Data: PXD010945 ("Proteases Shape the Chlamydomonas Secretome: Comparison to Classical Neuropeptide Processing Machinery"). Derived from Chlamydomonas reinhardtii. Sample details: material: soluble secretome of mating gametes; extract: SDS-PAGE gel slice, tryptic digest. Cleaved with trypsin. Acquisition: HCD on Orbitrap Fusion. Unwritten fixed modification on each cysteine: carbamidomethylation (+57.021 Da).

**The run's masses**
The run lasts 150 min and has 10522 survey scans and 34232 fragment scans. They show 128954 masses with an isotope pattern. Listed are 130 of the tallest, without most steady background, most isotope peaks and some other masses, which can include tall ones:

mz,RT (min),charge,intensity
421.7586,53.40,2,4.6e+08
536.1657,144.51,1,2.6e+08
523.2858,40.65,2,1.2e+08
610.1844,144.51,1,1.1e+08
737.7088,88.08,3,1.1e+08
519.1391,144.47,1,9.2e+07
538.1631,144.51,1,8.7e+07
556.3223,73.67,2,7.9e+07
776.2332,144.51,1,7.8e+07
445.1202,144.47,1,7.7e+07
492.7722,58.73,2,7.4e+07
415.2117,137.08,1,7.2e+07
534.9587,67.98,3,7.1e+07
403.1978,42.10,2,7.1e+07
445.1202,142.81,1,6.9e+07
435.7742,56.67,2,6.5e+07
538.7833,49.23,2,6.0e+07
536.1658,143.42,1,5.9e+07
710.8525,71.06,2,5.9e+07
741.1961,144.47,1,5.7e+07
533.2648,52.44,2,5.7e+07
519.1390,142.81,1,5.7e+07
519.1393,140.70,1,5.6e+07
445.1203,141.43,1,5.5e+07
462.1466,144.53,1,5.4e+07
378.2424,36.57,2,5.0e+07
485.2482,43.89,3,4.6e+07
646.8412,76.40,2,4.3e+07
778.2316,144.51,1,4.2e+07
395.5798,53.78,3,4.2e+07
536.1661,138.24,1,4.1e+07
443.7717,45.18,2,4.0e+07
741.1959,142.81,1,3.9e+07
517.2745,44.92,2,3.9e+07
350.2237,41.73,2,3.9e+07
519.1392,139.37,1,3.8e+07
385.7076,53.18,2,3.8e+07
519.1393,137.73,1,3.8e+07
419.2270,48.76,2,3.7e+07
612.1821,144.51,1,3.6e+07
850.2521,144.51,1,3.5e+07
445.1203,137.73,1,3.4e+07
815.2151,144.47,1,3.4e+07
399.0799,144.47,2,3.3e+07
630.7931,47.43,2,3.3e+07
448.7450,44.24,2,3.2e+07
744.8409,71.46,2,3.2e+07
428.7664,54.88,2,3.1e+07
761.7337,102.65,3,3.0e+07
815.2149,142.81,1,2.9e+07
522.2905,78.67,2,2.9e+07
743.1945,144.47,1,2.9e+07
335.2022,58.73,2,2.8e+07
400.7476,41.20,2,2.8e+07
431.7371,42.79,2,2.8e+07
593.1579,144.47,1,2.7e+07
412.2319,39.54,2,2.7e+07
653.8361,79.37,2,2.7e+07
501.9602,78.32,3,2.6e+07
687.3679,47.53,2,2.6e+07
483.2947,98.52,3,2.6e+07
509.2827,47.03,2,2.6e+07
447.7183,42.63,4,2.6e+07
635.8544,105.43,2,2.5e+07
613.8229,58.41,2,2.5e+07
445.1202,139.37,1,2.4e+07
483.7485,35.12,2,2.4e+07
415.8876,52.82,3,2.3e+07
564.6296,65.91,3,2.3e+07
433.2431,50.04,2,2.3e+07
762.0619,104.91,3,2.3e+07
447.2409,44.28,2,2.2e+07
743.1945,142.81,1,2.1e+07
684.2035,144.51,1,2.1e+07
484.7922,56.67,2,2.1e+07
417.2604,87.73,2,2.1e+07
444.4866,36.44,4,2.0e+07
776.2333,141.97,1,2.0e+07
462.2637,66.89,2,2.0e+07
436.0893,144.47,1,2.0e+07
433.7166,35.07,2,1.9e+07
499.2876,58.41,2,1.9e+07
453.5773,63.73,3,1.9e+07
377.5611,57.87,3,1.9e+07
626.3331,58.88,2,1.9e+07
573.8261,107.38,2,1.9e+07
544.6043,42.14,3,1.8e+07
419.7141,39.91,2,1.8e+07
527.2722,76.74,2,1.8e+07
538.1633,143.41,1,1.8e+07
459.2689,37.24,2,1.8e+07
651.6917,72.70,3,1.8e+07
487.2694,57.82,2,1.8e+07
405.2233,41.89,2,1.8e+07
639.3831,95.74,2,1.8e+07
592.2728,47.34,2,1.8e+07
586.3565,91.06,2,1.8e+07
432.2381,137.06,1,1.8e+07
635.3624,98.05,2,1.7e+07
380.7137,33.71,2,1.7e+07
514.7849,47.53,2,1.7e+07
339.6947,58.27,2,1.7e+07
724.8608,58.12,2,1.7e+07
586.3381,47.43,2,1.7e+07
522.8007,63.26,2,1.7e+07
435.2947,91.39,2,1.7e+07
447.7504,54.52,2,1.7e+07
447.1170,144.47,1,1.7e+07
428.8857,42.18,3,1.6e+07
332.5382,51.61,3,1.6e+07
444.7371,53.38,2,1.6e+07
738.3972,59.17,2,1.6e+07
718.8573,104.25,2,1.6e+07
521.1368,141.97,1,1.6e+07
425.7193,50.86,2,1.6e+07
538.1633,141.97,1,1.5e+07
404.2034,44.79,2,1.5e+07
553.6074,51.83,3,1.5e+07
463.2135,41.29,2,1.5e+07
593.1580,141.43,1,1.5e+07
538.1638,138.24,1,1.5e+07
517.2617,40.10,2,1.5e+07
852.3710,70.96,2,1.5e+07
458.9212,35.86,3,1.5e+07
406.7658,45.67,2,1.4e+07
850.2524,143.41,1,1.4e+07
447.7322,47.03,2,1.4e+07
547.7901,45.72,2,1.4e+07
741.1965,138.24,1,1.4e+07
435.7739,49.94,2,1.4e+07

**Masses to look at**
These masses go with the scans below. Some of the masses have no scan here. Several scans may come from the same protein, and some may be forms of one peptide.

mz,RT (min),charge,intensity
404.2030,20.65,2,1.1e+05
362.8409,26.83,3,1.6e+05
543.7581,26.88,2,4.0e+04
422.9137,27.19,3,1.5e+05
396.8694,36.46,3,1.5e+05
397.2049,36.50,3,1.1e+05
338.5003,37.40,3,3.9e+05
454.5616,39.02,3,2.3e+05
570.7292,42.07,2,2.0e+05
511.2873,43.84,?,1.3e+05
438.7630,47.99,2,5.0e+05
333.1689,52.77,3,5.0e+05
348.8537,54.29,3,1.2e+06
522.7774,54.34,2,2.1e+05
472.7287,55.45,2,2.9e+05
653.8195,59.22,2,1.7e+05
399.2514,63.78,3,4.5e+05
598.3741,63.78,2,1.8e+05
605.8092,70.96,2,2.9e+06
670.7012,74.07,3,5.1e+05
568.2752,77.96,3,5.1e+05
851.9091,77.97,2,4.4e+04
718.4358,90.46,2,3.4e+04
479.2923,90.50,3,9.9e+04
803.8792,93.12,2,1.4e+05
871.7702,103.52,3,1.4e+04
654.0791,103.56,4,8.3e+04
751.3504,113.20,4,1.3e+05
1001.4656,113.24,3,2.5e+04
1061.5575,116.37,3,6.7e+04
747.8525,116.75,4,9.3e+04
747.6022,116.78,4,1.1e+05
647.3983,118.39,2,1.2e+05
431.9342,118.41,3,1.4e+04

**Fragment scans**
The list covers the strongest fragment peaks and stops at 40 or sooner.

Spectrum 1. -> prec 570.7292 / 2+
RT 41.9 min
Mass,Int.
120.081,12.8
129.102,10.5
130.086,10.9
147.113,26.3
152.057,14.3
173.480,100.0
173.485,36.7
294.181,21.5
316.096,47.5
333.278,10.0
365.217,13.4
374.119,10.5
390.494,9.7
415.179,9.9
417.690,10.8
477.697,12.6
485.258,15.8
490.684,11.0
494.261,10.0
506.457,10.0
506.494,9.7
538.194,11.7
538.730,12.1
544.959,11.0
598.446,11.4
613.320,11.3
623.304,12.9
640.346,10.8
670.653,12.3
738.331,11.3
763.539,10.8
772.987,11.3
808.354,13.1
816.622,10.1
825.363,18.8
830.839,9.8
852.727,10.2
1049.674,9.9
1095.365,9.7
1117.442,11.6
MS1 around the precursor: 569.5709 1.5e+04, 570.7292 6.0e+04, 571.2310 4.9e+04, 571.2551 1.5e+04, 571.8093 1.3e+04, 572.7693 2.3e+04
Possible peptides:
1) (pyro)-QGM(ox)SDEEAFK (high)
Peaks accounted for:
m/z 316.096: b(3)+
m/z 147.113: y(1)+
m/z 294.181: y(2)+
m/z 825.363: y(7)+
m/z 365.217: y(3)+
m/z 623.304: y(5)+
m/z 120.081: immonium F
m/z 477.697: y(8)-H2O++
m/z 538.730: precursor-CH4SO++
m/z 738.331: y(6)+
m/z 130.086: y(1)-NH3+
m/z 374.119: int. DEE
m/z 129.102: y(1)-H2O+
m/z 494.261: y(4)+

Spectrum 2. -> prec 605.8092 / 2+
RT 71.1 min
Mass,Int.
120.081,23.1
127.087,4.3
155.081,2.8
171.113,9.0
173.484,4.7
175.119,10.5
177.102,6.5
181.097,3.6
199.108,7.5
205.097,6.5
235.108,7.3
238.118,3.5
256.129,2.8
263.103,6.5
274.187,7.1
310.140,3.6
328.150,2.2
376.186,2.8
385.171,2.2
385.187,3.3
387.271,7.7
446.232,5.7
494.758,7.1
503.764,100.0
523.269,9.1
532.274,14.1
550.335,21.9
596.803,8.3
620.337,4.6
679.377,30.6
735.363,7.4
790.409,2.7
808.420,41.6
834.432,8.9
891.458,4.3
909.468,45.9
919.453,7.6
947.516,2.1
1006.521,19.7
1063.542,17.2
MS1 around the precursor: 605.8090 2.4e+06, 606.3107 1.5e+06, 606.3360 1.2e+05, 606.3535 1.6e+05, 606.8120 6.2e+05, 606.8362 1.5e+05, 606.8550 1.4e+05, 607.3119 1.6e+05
Possible peptides:
1) FGPTEEYIVR (high)
Peaks accounted for:
m/z 503.764: y(8)++
m/z 909.468: y(7)+
m/z 808.420: y(6)+
m/z 679.377: y(5)+
m/z 120.081: immonium F
m/z 550.335: y(4)+
m/z 1006.521: y(8)+
m/z 1063.542: y(9)+
m/z 532.274: y(9)++
m/z 175.119: y(1)+
m/z 523.269: y(9)-H2O++
m/z 171.113: int. PT-CO
m/z 596.803: precursor-H2O++
m/z 387.271: y(3)+
m/z 199.108: int. PT
m/z 494.758: y(8)-H2O++
m/z 274.187: y(2)+
m/z 177.102: a(2)+
m/z 205.097: b(2)+
m/z 446.232: y(7)-H2O++
m/z 891.458: y(7)-H2O+
m/z 127.087: int. GP-CO
m/z 310.140: int. PTE-H2O
m/z 181.097: int. PT-H2O
m/z 238.118: int. GPT-H2O
m/z 385.187: b(4)-H2O+
m/z 256.129: int. GPT
m/z 155.081: int. GP
m/z 790.409: y(6)-H2O+
m/z 328.150: int. PTE
m/z 385.171: int. GPTE

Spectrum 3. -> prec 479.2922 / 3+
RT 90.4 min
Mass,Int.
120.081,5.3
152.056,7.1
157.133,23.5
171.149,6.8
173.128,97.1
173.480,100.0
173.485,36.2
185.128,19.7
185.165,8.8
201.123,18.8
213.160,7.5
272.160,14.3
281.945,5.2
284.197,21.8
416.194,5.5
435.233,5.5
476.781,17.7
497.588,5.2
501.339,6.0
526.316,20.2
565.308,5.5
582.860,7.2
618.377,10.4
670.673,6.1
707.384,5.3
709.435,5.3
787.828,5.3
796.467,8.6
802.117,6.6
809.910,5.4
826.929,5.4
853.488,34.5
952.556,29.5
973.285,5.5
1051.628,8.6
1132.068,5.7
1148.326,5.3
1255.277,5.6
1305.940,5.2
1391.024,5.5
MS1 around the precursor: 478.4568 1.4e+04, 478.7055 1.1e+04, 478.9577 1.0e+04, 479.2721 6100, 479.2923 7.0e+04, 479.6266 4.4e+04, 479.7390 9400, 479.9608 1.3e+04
Possible peptides:
1) SIALVVGSAHLAGLK (high)
Peaks accounted for:
m/z 173.128: a(2)+
m/z 853.488: y(9)+
m/z 952.556: y(10)+
m/z 157.133: int. IA-CO
m/z 284.197: int. ALV
m/z 526.316: y(11)++
m/z 185.128: int. IA
m/z 201.123: b(2)+
m/z 476.781: y(10)++
m/z 272.160: b(3)+
m/z 618.377: y(13)++
m/z 185.165: int. LV-CO
m/z 1051.628: y(11)+
m/z 796.467: y(8)+
m/z 213.160: int. LV
m/z 582.860: y(12)++
m/z 501.339: y(5)+
m/z 709.435: y(7)+

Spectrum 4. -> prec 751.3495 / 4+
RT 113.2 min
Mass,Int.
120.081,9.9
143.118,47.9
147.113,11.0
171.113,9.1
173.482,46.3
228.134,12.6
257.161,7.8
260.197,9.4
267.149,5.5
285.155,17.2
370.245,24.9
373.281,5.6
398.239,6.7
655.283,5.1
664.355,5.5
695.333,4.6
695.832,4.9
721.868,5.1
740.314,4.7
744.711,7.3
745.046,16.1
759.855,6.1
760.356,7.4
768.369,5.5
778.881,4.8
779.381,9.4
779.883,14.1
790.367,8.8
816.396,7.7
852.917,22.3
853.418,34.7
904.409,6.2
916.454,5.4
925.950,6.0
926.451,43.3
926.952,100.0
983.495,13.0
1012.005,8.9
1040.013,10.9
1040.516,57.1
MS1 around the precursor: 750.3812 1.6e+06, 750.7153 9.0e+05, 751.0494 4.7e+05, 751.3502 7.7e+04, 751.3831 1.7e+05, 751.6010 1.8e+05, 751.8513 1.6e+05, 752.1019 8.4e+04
Possible peptides:
1) GHPFSEICNESIIEAVDSLNPYM(ox)HAR (fairly high)
Peaks accounted for:
m/z 120.081: immonium F
m/z 790.367: y(6)+
m/z 816.396: y(14)++
m/z 760.356: y(13)++ isotope
m/z 904.409: y(7)+
m/z 759.855: y(13)++
m/z 768.369: b(7)+
m/z 916.454: y(16)++
m/z 655.283: b(6)+
m/z 695.832: y(12)++ isotope
m/z 695.333: y(12)++
Looks chimeric with: GLGGIFFDDLNDRNPEDILK [z=3] - y(1)+ 147.113, b(2)+ 171.113, b(3)+ 228.134, y(2)+ 260.197, b(4)+ 285.155, y(3)+ 373.281, b(5)+ 398.239

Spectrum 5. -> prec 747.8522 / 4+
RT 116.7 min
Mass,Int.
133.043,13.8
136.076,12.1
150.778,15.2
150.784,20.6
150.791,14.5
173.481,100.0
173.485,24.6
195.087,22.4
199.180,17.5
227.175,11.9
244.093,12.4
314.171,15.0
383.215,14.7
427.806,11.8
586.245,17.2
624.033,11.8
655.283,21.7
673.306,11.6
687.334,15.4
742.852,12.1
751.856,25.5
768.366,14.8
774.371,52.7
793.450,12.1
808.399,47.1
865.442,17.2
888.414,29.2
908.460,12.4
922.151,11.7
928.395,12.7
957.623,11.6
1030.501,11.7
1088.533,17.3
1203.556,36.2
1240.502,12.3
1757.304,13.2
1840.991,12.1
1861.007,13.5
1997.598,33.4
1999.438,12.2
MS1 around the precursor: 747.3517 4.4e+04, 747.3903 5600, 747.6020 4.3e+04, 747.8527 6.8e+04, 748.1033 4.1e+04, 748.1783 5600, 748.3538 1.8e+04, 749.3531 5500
Possible peptides:
1) GHPFSEICNESIIEAVDSLNPYMHAR with an M+2 precursor (high)
Peaks accounted for:
m/z 774.371: y(6)+
m/z 808.399: y(14)++
m/z 1203.556: y(10)+
m/z 888.414: y(7)+
m/z 751.856: y(13)++
m/z 195.087: b(2)+
m/z 655.283: b(6)+
m/z 199.180: int. II-CO
m/z 1088.533: y(9)+
m/z 586.245: b(10)++
m/z 687.334: y(12)++
m/z 314.171: int. IEA
m/z 768.366: b(7)+
m/z 383.215: y(3)+
m/z 133.043: immonium C(cam)
m/z 928.395: b(8)+
m/z 908.460: y(16)++
m/z 244.093: int. NE
m/z 1240.502: b(11)-H2O+
m/z 136.076: immonium Y
m/z 742.852: b(13)++
m/z 227.175: int. II

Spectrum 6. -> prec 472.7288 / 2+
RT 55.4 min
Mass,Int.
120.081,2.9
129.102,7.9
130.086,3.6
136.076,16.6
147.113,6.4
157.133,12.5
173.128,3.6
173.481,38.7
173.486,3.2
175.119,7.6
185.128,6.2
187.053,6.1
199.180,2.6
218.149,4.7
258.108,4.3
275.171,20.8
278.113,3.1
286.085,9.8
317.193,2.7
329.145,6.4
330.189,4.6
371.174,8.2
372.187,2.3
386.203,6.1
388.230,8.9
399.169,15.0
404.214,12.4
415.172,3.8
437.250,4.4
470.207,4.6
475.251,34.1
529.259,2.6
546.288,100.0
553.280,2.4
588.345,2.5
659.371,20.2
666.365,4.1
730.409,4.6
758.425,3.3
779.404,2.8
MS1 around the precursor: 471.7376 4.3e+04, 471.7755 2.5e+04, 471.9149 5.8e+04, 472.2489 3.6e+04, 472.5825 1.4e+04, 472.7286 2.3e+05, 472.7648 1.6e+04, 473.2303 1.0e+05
Possible peptides:
1) TKSSAYCK (very low)
Peaks accounted for:
m/z 475.251: b(5)+
m/z 136.076: immonium Y
m/z 404.214: b(4)+
m/z 129.102: y(1)-H2O+
m/z 147.113: y(1)+
m/z 386.203: b(4)-H2O+
m/z 470.207: y(3)+
m/z 130.086: y(1)-NH3+

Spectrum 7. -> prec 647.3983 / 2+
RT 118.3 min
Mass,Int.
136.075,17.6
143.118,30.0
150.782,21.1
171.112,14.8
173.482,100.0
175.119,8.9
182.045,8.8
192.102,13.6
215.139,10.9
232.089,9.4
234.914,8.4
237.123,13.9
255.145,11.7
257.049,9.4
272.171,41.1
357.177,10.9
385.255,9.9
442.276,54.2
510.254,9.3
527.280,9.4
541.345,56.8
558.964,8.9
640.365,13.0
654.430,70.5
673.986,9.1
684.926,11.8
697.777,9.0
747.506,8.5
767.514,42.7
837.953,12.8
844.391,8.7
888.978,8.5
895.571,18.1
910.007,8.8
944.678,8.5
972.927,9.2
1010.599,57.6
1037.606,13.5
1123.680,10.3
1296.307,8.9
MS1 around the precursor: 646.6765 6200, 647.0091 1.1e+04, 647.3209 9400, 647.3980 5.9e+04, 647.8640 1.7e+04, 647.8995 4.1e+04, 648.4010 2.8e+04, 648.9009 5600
Possible peptides:
1) GLLDQLIVGLPR (high)
Peaks accounted for:
m/z 654.430: y(6)+
m/z 1010.599: y(9)+
m/z 541.345: y(5)+
m/z 442.276: y(4)+
m/z 767.514: y(7)+
m/z 272.171: y(2)+
m/z 143.118: a(2)+
m/z 895.571: y(8)+
m/z 171.112: b(2)+
m/z 640.365: b(6)+
m/z 255.145: y(2)-NH3+
m/z 357.177: int. LDQ
m/z 1123.680: y(10)+
m/z 385.255: y(3)+
m/z 527.280: b(5)+
m/z 510.254: b(5)-NH3+
m/z 175.119: y(1)+

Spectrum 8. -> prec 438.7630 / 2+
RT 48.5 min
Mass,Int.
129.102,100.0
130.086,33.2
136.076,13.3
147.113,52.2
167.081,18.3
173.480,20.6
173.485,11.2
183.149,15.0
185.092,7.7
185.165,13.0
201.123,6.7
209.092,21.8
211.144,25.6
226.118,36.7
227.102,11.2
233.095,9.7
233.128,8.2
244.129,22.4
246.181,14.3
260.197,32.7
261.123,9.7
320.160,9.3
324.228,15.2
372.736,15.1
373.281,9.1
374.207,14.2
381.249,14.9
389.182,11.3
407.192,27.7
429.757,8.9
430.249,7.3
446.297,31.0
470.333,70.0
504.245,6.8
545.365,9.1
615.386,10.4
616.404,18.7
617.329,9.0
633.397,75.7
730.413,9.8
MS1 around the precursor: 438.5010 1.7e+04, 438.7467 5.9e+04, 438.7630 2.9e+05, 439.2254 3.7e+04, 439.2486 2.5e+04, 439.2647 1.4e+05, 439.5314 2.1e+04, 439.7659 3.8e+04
Possible peptides:
1) DKYPLLK (high)
Peaks accounted for:
m/z 129.102: y(1)-H2O+
m/z 633.397: y(5)+
m/z 470.333: y(4)+
m/z 147.113: y(1)+
m/z 226.118: b(2)-H2O+
m/z 130.086: y(1)-NH3+
m/z 260.197: y(2)+
m/z 407.192: b(3)+
m/z 211.144: int. PL
m/z 244.129: b(2)+
m/z 324.228: int. PLL
m/z 372.736: y(6)-NH3++
m/z 183.149: int. PL-CO
m/z 381.249: y(6)++
m/z 374.207: int. YPL
m/z 136.076: immonium Y
m/z 389.182: b(3)-H2O+
m/z 227.102: b(2)-NH3+
m/z 730.413: b(6)+
m/z 261.123: int. YP
m/z 373.281: y(3)+
m/z 617.329: b(5)+
m/z 429.757: precursor-H2O++
m/z 233.128: int. YP-CO
m/z 430.249: precursor-NH3++
m/z 504.245: b(4)+

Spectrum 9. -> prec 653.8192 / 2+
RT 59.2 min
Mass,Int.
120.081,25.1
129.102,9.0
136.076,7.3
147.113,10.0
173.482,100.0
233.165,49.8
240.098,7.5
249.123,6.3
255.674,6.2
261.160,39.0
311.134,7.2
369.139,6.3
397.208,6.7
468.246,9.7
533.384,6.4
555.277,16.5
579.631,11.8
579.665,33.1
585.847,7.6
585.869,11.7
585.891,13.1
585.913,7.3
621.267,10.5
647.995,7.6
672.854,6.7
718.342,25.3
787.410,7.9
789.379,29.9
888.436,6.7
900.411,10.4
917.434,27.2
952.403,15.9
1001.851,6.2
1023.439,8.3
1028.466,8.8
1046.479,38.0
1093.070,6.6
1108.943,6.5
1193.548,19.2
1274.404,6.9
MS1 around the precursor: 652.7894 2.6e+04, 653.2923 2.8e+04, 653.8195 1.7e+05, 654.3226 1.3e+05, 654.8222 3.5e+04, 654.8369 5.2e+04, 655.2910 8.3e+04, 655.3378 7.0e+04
Possible peptides:
1) IFEQAYSASYK (high)
Peaks accounted for:
m/z 233.165: a(2)+
m/z 261.160: b(2)+
m/z 1046.479: y(9)+
m/z 789.379: y(7)+
m/z 917.434: y(8)+
m/z 718.342: y(6)+
m/z 120.081: immonium F
m/z 1193.548: y(10)+
m/z 555.277: y(5)+
m/z 900.411: y(8)-NH3+
m/z 147.113: y(1)+
m/z 468.246: y(4)+
m/z 129.102: y(1)-H2O+
m/z 1028.466: y(9)-H2O+
m/z 136.076: immonium Y
m/z 397.208: y(3)+

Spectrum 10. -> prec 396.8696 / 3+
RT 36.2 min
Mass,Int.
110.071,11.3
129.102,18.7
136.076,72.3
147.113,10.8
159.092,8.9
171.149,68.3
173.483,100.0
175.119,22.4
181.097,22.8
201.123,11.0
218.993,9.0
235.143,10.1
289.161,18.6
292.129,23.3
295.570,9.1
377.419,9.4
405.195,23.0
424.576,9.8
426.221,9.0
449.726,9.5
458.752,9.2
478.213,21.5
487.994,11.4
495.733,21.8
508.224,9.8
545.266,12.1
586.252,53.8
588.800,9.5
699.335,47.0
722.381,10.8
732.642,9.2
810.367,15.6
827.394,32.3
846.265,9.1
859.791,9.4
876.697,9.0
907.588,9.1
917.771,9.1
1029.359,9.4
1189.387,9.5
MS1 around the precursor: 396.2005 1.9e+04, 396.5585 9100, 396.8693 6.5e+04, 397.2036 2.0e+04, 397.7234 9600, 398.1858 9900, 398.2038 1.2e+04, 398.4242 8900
Possible peptides:
1) VVYQLCHNR (high)
Peaks accounted for:
m/z 136.076: immonium Y
m/z 171.149: a(2)+
m/z 586.252: y(4)+
m/z 699.335: y(5)+
m/z 827.394: y(6)+
m/z 292.129: int. YQ
m/z 175.119: y(1)+
m/z 495.733: y(7)++
m/z 289.161: y(2)+
m/z 810.367: y(6)-NH3+
m/z 545.266: y(8)++
m/z 110.071: immonium H
m/z 426.221: y(3)+

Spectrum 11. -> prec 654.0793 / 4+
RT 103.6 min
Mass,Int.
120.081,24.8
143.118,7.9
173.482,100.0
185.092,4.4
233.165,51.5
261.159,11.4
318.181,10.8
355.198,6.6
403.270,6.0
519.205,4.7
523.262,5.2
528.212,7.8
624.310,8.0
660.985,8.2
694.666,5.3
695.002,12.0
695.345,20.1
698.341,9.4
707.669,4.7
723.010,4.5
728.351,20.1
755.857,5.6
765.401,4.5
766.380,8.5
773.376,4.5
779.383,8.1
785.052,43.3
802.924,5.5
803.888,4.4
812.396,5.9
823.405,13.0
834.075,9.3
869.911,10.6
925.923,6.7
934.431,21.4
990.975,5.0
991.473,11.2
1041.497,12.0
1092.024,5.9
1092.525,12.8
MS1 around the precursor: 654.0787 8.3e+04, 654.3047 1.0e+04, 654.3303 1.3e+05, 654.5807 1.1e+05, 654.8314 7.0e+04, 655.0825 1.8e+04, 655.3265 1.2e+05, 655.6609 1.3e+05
Possible peptides:
1) LFGLTTIEDLDKGYSHQATANYR (high)
Peaks accounted for:
m/z 233.165: a(2)+
m/z 785.052: y(21)+++
m/z 120.081: immonium F
m/z 934.431: y(16)++
m/z 728.351: y(19)+++
m/z 695.345: y(6)+
m/z 823.405: y(7)+
m/z 1092.525: y(19)++ isotope
m/z 695.002: y(18)+++ isotope
m/z 1041.497: y(18)++
m/z 261.159: b(2)+
m/z 991.473: y(17)++ isotope
m/z 318.181: b(3)+
m/z 869.911: y(15)++
m/z 698.341: y(12)++
m/z 834.075: y(22)+++
m/z 660.985: y(17)+++
m/z 624.310: y(5)+
m/z 925.923: y(16)-NH3++
m/z 1092.024: y(19)++
m/z 812.396: y(14)++
m/z 755.857: y(13)++
m/z 694.666: y(18)+++
m/z 523.262: y(4)+
m/z 990.975: y(17)++
m/z 803.888: y(14)-NH3++

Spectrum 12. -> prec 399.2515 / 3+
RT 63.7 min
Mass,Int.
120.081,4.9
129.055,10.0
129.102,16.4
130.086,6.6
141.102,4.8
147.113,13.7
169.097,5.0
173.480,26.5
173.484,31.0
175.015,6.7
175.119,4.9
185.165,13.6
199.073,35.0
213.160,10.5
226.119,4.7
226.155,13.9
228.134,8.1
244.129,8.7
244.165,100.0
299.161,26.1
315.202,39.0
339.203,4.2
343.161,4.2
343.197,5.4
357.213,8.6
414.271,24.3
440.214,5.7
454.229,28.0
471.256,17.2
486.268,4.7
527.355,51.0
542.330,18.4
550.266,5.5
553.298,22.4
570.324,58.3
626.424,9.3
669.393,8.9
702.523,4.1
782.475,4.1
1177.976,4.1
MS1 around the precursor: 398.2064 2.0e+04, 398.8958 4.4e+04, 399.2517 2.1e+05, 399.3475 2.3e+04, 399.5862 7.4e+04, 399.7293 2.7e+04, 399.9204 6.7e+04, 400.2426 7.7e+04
Possible peptides:
1) KDINVVLVAPK (high)
Peaks accounted for:
m/z 244.165: y(2)+
m/z 570.324: b(5)+
m/z 527.355: y(5)+
m/z 315.202: y(3)+
m/z 454.229: b(4)-NH3+
m/z 414.271: y(4)+
m/z 553.298: b(5)-NH3+
m/z 542.330: a(5)+
m/z 471.256: b(4)+
m/z 129.102: y(1)-H2O+
m/z 226.155: y(2)-H2O+
m/z 147.113: y(1)+
m/z 185.165: int. VL-CO
m/z 213.160: int. VL
m/z 626.424: y(6)+
m/z 669.393: b(6)+
m/z 244.129: b(2)+
m/z 357.213: b(3)+
m/z 228.134: int. IN
m/z 130.086: y(1)-NH3+
m/z 169.097: int. AP
m/z 141.102: int. AP-CO
m/z 226.119: b(2)-H2O+
m/z 343.161: int. DIN
m/z 339.203: b(3)-H2O+
m/z 782.475: b(7)+

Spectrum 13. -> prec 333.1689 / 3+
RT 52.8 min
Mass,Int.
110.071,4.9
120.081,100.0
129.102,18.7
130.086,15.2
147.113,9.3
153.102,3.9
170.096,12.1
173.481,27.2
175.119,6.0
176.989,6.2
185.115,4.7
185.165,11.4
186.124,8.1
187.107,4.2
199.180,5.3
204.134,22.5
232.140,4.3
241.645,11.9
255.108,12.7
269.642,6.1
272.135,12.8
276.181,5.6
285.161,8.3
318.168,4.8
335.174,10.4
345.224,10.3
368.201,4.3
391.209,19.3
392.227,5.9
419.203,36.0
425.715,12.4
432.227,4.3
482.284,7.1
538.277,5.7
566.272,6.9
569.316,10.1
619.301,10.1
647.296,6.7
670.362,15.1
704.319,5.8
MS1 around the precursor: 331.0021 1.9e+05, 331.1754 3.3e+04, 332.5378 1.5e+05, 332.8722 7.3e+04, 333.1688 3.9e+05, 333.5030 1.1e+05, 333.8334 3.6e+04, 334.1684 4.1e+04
Possible peptides:
1) FDRFPMGK (high)
Peaks accounted for:
m/z 120.081: immonium F
m/z 419.203: b(3)+
m/z 204.134: y(2)+
m/z 391.209: a(3)+
m/z 129.102: y(1)-H2O+
m/z 130.086: y(1)-NH3+
m/z 272.135: int. DR
m/z 425.715: y(7)++
m/z 335.174: y(3)+
m/z 147.113: y(1)+
m/z 186.124: y(2)-H2O+
m/z 566.272: b(4)+
m/z 538.277: a(4)+
m/z 432.227: y(4)+
m/z 368.201: y(6)++
m/z 187.107: y(2)-NH3+

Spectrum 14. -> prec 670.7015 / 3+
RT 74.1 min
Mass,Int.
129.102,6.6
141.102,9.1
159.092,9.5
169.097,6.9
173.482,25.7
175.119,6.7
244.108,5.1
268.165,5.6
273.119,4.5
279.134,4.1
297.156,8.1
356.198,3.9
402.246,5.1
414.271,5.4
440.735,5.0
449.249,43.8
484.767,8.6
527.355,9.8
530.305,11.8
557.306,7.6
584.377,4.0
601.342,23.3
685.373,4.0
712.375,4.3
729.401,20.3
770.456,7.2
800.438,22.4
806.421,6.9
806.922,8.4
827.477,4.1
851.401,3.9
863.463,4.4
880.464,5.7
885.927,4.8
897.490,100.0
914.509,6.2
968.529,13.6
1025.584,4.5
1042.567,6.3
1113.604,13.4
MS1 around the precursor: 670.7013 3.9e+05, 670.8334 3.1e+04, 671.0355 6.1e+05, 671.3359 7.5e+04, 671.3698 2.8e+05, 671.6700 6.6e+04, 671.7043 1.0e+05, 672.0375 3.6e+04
Possible peptides:
1) KVSVIGWGSQAPAQAQNLR (high)
Peaks accounted for:
m/z 897.490: y(8)+
m/z 449.249: y(8)++
m/z 601.342: y(5)+
m/z 800.438: y(7)+
m/z 729.401: y(6)+
m/z 968.529: y(9)+
m/z 1113.604: b(11)+
m/z 530.305: y(4)+
m/z 527.355: b(5)+
m/z 159.092: immonium W
m/z 141.102: int. AP-CO
m/z 484.767: y(9)++
m/z 297.156: int. QAP
m/z 557.306: b(11)++
m/z 770.456: b(7)+
m/z 169.097: int. AP
m/z 175.119: y(1)+
m/z 1042.567: b(10)+
m/z 914.509: b(9)+
m/z 880.464: y(8)-NH3+
m/z 414.271: b(4)+
m/z 244.108: int. GW
m/z 402.246: y(3)+
m/z 440.735: y(8)-NH3++
m/z 273.119: int. GSQ
m/z 712.375: y(6)-NH3+
m/z 827.477: b(8)+
m/z 584.377: b(6)+

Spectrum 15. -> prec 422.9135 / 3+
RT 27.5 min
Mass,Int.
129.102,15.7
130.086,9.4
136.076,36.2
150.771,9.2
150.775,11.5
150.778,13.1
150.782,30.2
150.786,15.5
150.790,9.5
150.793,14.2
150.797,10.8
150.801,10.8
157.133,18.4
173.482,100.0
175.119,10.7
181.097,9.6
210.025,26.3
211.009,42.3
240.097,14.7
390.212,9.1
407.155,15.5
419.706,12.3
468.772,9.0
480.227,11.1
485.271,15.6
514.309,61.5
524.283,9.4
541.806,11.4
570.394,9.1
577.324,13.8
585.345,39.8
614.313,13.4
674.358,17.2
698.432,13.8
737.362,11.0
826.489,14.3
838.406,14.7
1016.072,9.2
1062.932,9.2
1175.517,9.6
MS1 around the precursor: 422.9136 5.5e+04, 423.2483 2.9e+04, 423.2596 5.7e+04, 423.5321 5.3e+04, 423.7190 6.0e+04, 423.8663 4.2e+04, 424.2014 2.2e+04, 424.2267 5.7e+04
Possible peptides:
1) LAQQQLAGGRPK (high)
Peaks accounted for:
m/z 514.309: y(5)+
m/z 585.345: y(6)+
m/z 157.133: a(2)+
m/z 129.102: y(1)-H2O+
m/z 826.489: y(8)+
m/z 698.432: y(7)+
m/z 577.324: y(11)++
m/z 541.806: y(10)++
m/z 130.086: y(1)-NH3+

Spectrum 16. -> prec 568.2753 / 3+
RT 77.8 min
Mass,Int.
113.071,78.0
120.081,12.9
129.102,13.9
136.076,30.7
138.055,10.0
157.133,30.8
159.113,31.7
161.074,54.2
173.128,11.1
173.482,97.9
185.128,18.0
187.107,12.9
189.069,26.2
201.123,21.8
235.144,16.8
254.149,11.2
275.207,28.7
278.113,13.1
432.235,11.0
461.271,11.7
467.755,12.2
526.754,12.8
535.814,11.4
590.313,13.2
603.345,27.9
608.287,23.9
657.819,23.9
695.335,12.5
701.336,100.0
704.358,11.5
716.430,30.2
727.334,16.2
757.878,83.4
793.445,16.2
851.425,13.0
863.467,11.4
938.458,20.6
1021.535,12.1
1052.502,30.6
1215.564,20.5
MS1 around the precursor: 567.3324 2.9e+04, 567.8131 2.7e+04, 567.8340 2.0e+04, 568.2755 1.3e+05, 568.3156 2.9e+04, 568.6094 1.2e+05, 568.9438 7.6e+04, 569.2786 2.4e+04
Possible peptides:
1) GMLSVYNSFNEADKK (high)
Peaks accounted for:
m/z 701.336: y(12)++
m/z 757.878: y(13)++
m/z 161.074: a(2)+
m/z 136.076: immonium Y
m/z 1052.502: y(9)+
m/z 275.207: y(2)+
m/z 189.069: b(2)+
m/z 608.287: y(10)++
m/z 657.819: y(11)++
m/z 201.123: int. LS
m/z 938.458: y(8)+
m/z 1215.564: y(10)+
m/z 129.102: y(1)-H2O+
m/z 590.313: y(5)+
m/z 278.113: int. YN
m/z 851.425: y(7)+
m/z 187.107: y(3)-NH3++
m/z 120.081: immonium F
m/z 526.754: y(9)++
m/z 461.271: y(4)+
m/z 704.358: y(6)+
m/z 173.128: int. LS-CO

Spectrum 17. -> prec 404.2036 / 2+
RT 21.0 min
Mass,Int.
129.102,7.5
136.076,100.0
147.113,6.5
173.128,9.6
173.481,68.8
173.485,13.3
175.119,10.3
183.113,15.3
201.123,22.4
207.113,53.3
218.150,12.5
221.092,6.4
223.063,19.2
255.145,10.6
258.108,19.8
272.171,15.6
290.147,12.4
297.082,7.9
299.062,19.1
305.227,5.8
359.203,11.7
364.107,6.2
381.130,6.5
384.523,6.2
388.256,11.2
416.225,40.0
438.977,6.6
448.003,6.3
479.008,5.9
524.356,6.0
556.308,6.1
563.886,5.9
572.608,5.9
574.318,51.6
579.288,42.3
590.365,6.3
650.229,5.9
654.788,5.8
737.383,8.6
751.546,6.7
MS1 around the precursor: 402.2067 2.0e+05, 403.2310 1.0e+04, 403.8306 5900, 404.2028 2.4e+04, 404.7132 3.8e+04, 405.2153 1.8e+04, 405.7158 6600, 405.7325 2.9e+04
Possible peptides:
1) EVYGSPR (high)
Peaks accounted for:
m/z 136.076: immonium Y
m/z 579.288: y(5)+
m/z 416.225: y(4)+
m/z 201.123: a(2)+
m/z 272.171: y(2)+
m/z 290.147: y(5)++
m/z 359.203: y(3)+
m/z 255.145: y(2)-NH3+
m/z 175.119: y(1)+

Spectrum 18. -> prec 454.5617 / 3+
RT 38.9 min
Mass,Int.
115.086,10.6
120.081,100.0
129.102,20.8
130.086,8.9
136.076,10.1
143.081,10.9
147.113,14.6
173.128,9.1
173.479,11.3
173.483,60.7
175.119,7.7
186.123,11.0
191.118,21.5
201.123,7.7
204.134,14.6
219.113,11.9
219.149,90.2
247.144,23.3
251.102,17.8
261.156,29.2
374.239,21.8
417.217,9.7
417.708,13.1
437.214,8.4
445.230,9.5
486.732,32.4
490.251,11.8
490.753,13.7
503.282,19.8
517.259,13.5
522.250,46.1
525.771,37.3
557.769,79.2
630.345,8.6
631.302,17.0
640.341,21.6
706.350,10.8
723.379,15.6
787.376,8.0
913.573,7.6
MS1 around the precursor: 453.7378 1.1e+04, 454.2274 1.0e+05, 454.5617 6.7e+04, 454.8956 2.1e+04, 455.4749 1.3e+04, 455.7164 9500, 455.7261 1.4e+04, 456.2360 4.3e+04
Possible peptides: no confident match
Seems to contain ions of: VFAAGQM(ox)HELGGK [z=3] - y(1)+ 147.113, y(2)+ 204.134, b(2)+ 247.144, y(3)+ 261.156, y(4)+ 374.239, y(5)+ 503.282, y(6)+ 640.341, y(7)+ 787.376

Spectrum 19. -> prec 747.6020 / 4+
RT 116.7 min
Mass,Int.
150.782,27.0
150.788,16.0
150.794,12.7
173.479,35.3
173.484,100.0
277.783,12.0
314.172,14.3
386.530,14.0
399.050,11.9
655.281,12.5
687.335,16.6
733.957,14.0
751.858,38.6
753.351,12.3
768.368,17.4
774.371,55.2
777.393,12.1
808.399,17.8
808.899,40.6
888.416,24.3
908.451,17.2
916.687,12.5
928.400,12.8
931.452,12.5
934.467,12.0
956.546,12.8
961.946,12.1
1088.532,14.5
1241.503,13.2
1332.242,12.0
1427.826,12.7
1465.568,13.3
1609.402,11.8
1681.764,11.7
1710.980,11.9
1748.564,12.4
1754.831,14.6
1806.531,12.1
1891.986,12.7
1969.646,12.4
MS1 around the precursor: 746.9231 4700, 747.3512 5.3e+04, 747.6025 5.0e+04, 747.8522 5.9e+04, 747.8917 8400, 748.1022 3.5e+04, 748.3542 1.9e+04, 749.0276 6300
Possible peptides:
1) GHPFSEICNESIIEAVDSLNPYMHAR with an M+1 precursor (fairly high)
Peaks accounted for:
m/z 774.371: y(6)+
m/z 808.899: y(14)++ isotope
m/z 751.858: y(13)++
m/z 888.416: y(7)+
m/z 808.399: y(14)++
m/z 768.368: b(7)+
m/z 908.451: y(16)++
m/z 687.335: y(12)++
m/z 1088.532: y(9)+
m/z 314.172: int. IEA
m/z 928.400: b(8)+
m/z 655.281: b(6)+

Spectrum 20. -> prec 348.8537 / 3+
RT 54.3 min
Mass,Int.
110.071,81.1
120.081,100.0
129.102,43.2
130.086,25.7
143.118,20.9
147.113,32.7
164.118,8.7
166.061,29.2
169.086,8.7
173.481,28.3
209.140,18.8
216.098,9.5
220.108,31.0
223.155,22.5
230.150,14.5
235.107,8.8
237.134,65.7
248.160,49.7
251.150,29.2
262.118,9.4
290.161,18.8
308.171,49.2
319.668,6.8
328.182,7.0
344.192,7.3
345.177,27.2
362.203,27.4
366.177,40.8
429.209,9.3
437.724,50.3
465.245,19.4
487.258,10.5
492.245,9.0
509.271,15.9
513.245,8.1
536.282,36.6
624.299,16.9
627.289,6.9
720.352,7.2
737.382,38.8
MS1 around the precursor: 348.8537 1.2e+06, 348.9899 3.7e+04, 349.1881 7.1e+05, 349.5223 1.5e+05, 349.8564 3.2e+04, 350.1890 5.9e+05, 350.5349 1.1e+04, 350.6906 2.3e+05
Possible peptides:
1) AVHLDFNTK (high)
Peaks accounted for:
m/z 120.081: immonium F
m/z 110.071: immonium H
m/z 237.134: int. VH
m/z 437.724: y(7)++
m/z 248.160: y(2)+
m/z 308.171: b(3)+
m/z 129.102: y(1)-H2O+
m/z 366.177: int. HLD
m/z 737.382: y(6)+
m/z 536.282: b(5)+
m/z 147.113: y(1)+
m/z 251.150: int. HL
m/z 362.203: y(3)+
m/z 345.177: y(3)-NH3+
m/z 130.086: y(1)-NH3+
m/z 223.155: int. HL-CO
m/z 143.118: a(2)+
m/z 465.245: int. VHLD
m/z 209.140: int. VH-CO
m/z 290.161: b(3)-H2O+
m/z 624.299: y(5)+
m/z 509.271: y(4)+
m/z 230.150: y(2)-H2O+
m/z 487.258: y(8)++
m/z 216.098: int. NT
m/z 262.118: int. FN
m/z 429.209: y(7)-NH3++
m/z 492.245: y(4)-NH3+
m/z 513.245: int. HLDF
m/z 344.192: y(3)-H2O+
m/z 720.352: y(6)-NH3+

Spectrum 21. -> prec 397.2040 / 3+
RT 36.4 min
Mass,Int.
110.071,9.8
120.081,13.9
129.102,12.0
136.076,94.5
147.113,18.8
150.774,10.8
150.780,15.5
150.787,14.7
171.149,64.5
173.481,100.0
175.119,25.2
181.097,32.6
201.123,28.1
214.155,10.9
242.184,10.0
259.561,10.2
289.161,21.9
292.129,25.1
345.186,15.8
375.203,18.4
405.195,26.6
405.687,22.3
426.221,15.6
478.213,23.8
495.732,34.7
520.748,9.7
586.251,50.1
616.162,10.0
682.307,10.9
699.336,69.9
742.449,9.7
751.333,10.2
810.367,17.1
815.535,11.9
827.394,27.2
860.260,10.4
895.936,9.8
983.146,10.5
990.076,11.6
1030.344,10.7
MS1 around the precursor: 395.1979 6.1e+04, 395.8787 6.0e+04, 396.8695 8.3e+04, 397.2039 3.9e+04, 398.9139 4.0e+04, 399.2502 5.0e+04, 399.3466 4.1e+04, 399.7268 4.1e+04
Possible peptides:
1) VVYQLCHNR with an M+1 precursor (high)
Peaks accounted for:
m/z 136.076: immonium Y
m/z 699.336: y(5)+
m/z 171.149: a(2)+
m/z 586.251: y(4)+
m/z 495.732: y(7)++
m/z 827.394: y(6)+
m/z 175.119: y(1)+
m/z 292.129: int. YQ
m/z 405.687: y(6)-NH3++
m/z 289.161: y(2)+
m/z 810.367: y(6)-NH3+
m/z 426.221: y(3)+
m/z 682.307: y(5)-NH3+
m/z 110.071: immonium H

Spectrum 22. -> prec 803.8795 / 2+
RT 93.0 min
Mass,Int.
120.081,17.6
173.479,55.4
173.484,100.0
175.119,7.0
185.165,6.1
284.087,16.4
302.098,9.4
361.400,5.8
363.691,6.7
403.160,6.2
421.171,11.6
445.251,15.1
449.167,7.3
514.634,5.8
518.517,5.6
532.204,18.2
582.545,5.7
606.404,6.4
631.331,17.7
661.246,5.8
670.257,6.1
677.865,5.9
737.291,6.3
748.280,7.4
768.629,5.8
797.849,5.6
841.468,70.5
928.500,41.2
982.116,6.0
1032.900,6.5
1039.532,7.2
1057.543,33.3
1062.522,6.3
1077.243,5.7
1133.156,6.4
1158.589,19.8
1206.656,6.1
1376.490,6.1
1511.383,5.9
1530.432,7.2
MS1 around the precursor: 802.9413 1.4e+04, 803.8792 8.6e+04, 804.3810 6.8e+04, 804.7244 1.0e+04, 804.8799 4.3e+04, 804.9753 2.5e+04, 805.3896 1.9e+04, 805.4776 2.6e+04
Possible peptides:
1) EGDFTESPLWGNVR (high)
Peaks accounted for:
m/z 841.468: y(7)+
m/z 928.500: y(8)+
m/z 1057.543: y(9)+
m/z 1158.589: y(10)+
m/z 532.204: b(5)-H2O+
m/z 631.331: y(5)+
m/z 120.081: immonium F
m/z 284.087: b(3)-H2O+
m/z 445.251: y(4)+
m/z 421.171: a(4)+
m/z 302.098: b(3)+
m/z 748.280: b(7)-H2O+
m/z 449.167: b(4)+
m/z 1039.532: y(9)-H2O+
m/z 175.119: y(1)+
m/z 661.246: b(6)-H2O+

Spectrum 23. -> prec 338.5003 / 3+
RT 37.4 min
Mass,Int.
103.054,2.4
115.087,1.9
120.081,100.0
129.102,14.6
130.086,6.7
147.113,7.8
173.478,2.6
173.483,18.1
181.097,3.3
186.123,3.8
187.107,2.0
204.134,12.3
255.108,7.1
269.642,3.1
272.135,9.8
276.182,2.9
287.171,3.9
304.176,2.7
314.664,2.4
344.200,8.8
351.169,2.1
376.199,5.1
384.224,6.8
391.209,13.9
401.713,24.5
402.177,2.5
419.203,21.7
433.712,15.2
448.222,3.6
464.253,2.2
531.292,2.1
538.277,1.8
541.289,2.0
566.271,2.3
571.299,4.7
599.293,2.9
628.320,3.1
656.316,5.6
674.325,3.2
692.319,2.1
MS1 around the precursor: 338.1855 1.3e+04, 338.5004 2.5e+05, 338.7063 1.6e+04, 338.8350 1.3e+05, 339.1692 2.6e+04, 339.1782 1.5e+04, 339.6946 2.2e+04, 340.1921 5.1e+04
Against scan 13, the neutral mass is about 15.99 Da heavier. The peaks in common include scan 13's b(3)+, b(4)+, y(1)+ and y(2)+. Moved by the same mass, divided by the ion's charge: scan 13's y(3)+ to 351.169, y(4)+ to 448.222, y(6)++ to 376.199, y(7)++ to 433.712.
Possible peptides:
1) FDRFPM(ox)GK (high)
Peaks accounted for:
m/z 120.081: immonium F
m/z 401.713: y(7)-CH4SO++
m/z 419.203: b(3)+
m/z 433.712: y(7)++
m/z 129.102: y(1)-H2O+
m/z 391.209: a(3)+
m/z 204.134: y(2)+
m/z 272.135: int. DR
m/z 344.200: y(6)-CH4SO++
m/z 147.113: y(1)+
m/z 384.224: y(4)-CH4SO+
m/z 130.086: y(1)-NH3+
m/z 376.199: y(6)++
m/z 287.171: y(3)-CH4SO+
m/z 186.123: y(2)-H2O+
m/z 448.222: y(4)+
m/z 276.182: int. RF-CO
m/z 304.176: int. RF
m/z 402.177: b(3)-NH3+
m/z 566.271: b(4)+
m/z 531.292: y(5)-CH4SO+
m/z 351.169: y(3)+
m/z 187.107: y(2)-NH3+
m/z 538.277: a(4)+

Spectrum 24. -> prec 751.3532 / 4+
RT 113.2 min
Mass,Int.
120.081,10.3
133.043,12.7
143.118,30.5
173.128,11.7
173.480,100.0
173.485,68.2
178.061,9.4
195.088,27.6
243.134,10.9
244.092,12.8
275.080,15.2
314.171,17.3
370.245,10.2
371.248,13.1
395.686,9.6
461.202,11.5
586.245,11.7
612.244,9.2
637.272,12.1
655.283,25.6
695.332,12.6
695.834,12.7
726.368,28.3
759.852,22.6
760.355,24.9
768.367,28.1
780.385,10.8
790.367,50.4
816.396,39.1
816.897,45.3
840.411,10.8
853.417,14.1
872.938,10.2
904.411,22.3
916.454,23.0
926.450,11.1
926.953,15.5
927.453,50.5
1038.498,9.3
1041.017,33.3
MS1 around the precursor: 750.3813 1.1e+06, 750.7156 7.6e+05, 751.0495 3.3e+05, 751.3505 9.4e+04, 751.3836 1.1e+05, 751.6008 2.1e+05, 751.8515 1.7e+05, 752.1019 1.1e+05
Same precursor as scan 4 and at about the same time. Recurring here: that scan's b(6)+, b(7)+, y(6)+, y(7)+, y(12)++, y(13)++, y(14)++ and y(16)++.
Possible peptides:
1) GHPFSEICNESIIEAVDSLNPYM(ox)HAR (fairly high)
Peaks accounted for:
m/z 790.367: y(6)+
m/z 816.897: y(14)++ isotope
m/z 816.396: y(14)++
m/z 726.368: y(6)-CH4SO+
m/z 768.367: b(7)+
m/z 195.088: b(2)+
m/z 655.283: b(6)+
m/z 760.355: y(13)++ isotope
m/z 916.454: y(16)++
m/z 759.852: y(13)++
m/z 904.411: y(7)+
m/z 314.171: int. IEA
m/z 133.043: immonium C(cam)
m/z 695.834: y(12)++ isotope
m/z 695.332: y(12)++
m/z 637.272: b(6)-H2O+
m/z 586.245: b(10)++
m/z 461.202: int. PFSE
m/z 840.411: y(7)-CH4SO+
m/z 120.081: immonium F
m/z 872.938: y(15)++
m/z 395.686: y(6)++

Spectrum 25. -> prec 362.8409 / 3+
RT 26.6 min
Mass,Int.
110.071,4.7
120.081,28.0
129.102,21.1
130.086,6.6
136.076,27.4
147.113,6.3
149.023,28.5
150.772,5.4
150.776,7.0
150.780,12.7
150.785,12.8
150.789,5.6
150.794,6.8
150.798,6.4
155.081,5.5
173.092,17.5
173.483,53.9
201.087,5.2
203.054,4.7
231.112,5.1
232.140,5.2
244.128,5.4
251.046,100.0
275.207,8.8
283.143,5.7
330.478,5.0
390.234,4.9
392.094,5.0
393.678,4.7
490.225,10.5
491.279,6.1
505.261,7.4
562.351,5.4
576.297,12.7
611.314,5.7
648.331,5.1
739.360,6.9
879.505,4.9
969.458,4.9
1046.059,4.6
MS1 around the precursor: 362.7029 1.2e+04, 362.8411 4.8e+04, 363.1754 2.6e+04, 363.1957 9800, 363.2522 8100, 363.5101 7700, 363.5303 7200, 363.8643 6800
Possible peptides:
1) AEFYADDKK (high)
Peaks accounted for:
m/z 120.081: immonium F
m/z 136.076: immonium Y
m/z 129.102: y(1)-H2O+
m/z 173.092: a(2)+
m/z 576.297: y(5)+
m/z 275.207: y(2)+
m/z 505.261: y(4)+
m/z 739.360: y(6)+
m/z 130.086: y(1)-NH3+
m/z 147.113: y(1)+
m/z 244.128: y(4)-H2O++
m/z 201.087: b(2)+
m/z 390.234: y(3)+

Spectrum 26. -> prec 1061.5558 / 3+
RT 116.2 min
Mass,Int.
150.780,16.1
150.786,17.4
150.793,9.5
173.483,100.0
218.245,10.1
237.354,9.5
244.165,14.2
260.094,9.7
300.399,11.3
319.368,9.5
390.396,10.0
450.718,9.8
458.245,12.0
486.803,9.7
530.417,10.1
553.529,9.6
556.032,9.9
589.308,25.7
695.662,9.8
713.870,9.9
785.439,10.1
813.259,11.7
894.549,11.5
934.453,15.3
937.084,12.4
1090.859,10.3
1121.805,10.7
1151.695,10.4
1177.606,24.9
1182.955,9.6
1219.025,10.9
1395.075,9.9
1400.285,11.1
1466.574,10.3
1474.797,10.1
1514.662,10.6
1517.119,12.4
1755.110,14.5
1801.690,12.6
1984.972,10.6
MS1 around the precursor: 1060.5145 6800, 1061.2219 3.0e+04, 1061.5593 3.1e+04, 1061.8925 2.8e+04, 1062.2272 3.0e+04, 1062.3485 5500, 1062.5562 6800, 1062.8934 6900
Possible peptides:
1) ELLGIGASPDSPLPASDLLSAPPLPTPESDPK with an M+1 precursor (very low)
Peaks accounted for:
m/z 589.308: y(11)++
m/z 1177.606: y(11)+
m/z 244.165: y(2)+

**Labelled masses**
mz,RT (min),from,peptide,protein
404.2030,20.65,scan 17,EVYGSPR,Uncharacterized protein (A8JF88)
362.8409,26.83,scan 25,AEFYADDKK,Pherophorin-C2 protein (Q3HTK5)
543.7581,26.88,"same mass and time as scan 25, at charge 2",AEFYADDKK,Pherophorin-C2 protein (Q3HTK5)
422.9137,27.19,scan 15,LAQQQLAGGRPK,Uncharacterized protein (A8JF88)
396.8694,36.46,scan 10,VVYQLCHNR,Uncharacterized protein (A8JF88)
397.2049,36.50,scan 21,VVYQLCHNR with an M+1 precursor,Uncharacterized protein (A8JF88)
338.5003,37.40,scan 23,FDRFPM(ox)GK,Acetohydroxy-acid reductoisomerase (A8IAT4)
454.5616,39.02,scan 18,not assigned,-
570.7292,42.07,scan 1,(pyro)-QGM(ox)SDEEAFK,Acetohydroxy-acid reductoisomerase (A8IAT4)
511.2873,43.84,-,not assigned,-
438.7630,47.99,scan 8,DKYPLLK,Acetohydroxy-acid reductoisomerase (A8IAT4)
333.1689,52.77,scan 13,FDRFPMGK,Acetohydroxy-acid reductoisomerase (A8IAT4)
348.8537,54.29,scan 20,AVHLDFNTK,Acetohydroxy-acid reductoisomerase (A8IAT4)
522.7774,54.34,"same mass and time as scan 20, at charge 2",AVHLDFNTK,Acetohydroxy-acid reductoisomerase (A8IAT4)
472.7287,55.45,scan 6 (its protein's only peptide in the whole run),TKSSAYCK (only a guess),"Uncharacterized protein (A0A2K3DIE9), if the peptide is right (rests on one peptide)"
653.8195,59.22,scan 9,IFEQAYSASYK,Acetohydroxy-acid reductoisomerase (A8IAT4)
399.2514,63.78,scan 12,KDINVVLVAPK,Acetohydroxy-acid reductoisomerase (A8IAT4)
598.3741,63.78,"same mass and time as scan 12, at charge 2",KDINVVLVAPK,Acetohydroxy-acid reductoisomerase (A8IAT4)
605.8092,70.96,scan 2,FGPTEEYIVR,Acetohydroxy-acid reductoisomerase (A8IAT4)
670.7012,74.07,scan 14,KVSVIGWGSQAPAQAQNLR,Acetohydroxy-acid reductoisomerase (A8IAT4)
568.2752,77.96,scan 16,GMLSVYNSFNEADKK,Acetohydroxy-acid reductoisomerase (A8IAT4)
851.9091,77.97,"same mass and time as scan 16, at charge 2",GMLSVYNSFNEADKK,Acetohydroxy-acid reductoisomerase (A8IAT4)
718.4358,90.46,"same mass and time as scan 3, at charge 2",SIALVVGSAHLAGLK,Uncharacterized protein (A8JF88)
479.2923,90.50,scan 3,SIALVVGSAHLAGLK,Uncharacterized protein (A8JF88)
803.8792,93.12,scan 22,EGDFTESPLWGNVR,Uncharacterized protein (A8JF88)
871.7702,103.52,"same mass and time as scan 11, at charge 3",LFGLTTIEDLDKGYSHQATANYR,Uncharacterized protein (A8JF88)
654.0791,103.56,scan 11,LFGLTTIEDLDKGYSHQATANYR,Uncharacterized protein (A8JF88)
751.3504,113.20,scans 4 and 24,GHPFSEICNESIIEAVDSLNPYM(ox)HAR,Acetohydroxy-acid reductoisomerase (A8IAT4)
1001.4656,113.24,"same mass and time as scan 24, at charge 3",GHPFSEICNESIIEAVDSLNPYM(ox)HAR,Acetohydroxy-acid reductoisomerase (A8IAT4)
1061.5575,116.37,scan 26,ELLGIGASPDSPLPASDLLSAPPLPTPESDPK with an M+1 precursor (only a guess),"Uncharacterized protein (A8JF88), if the peptide is right"
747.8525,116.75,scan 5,GHPFSEICNESIIEAVDSLNPYMHAR with an M+2 precursor,Acetohydroxy-acid reductoisomerase (A8IAT4)
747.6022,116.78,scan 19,GHPFSEICNESIIEAVDSLNPYMHAR with an M+1 precursor,Acetohydroxy-acid reductoisomerase (A8IAT4)
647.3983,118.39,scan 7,GLLDQLIVGLPR,Uncharacterized protein (A8JF88)
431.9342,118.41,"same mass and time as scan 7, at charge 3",GLLDQLIVGLPR,Uncharacterized protein (A8JF88)

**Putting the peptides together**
- Scans 1, 2, 4, 5, 8, 9, 12, 13, 14, 16, 19, 20, 23 and 24: 10 peptides of Acetohydroxy-acid reductoisomerase (CHLRE_10g434750v5, A8IAT4). These scans cover residues 39-47, 56-65, 69-75, 83-101, 198-208, 297-306, 324-349, 378-385 and 432-457 of its 555 residues.
- Scans 3, 7, 10, 11, 15, 17, 21 and 22: 7 peptides of Uncharacterized protein (CHLRE_16g665200v5, A8JF88). These scans cover residues 173-186, 220-242, 275-310, 395-401 and 410-421 of its 460 residues. Scan 26 may belong here too.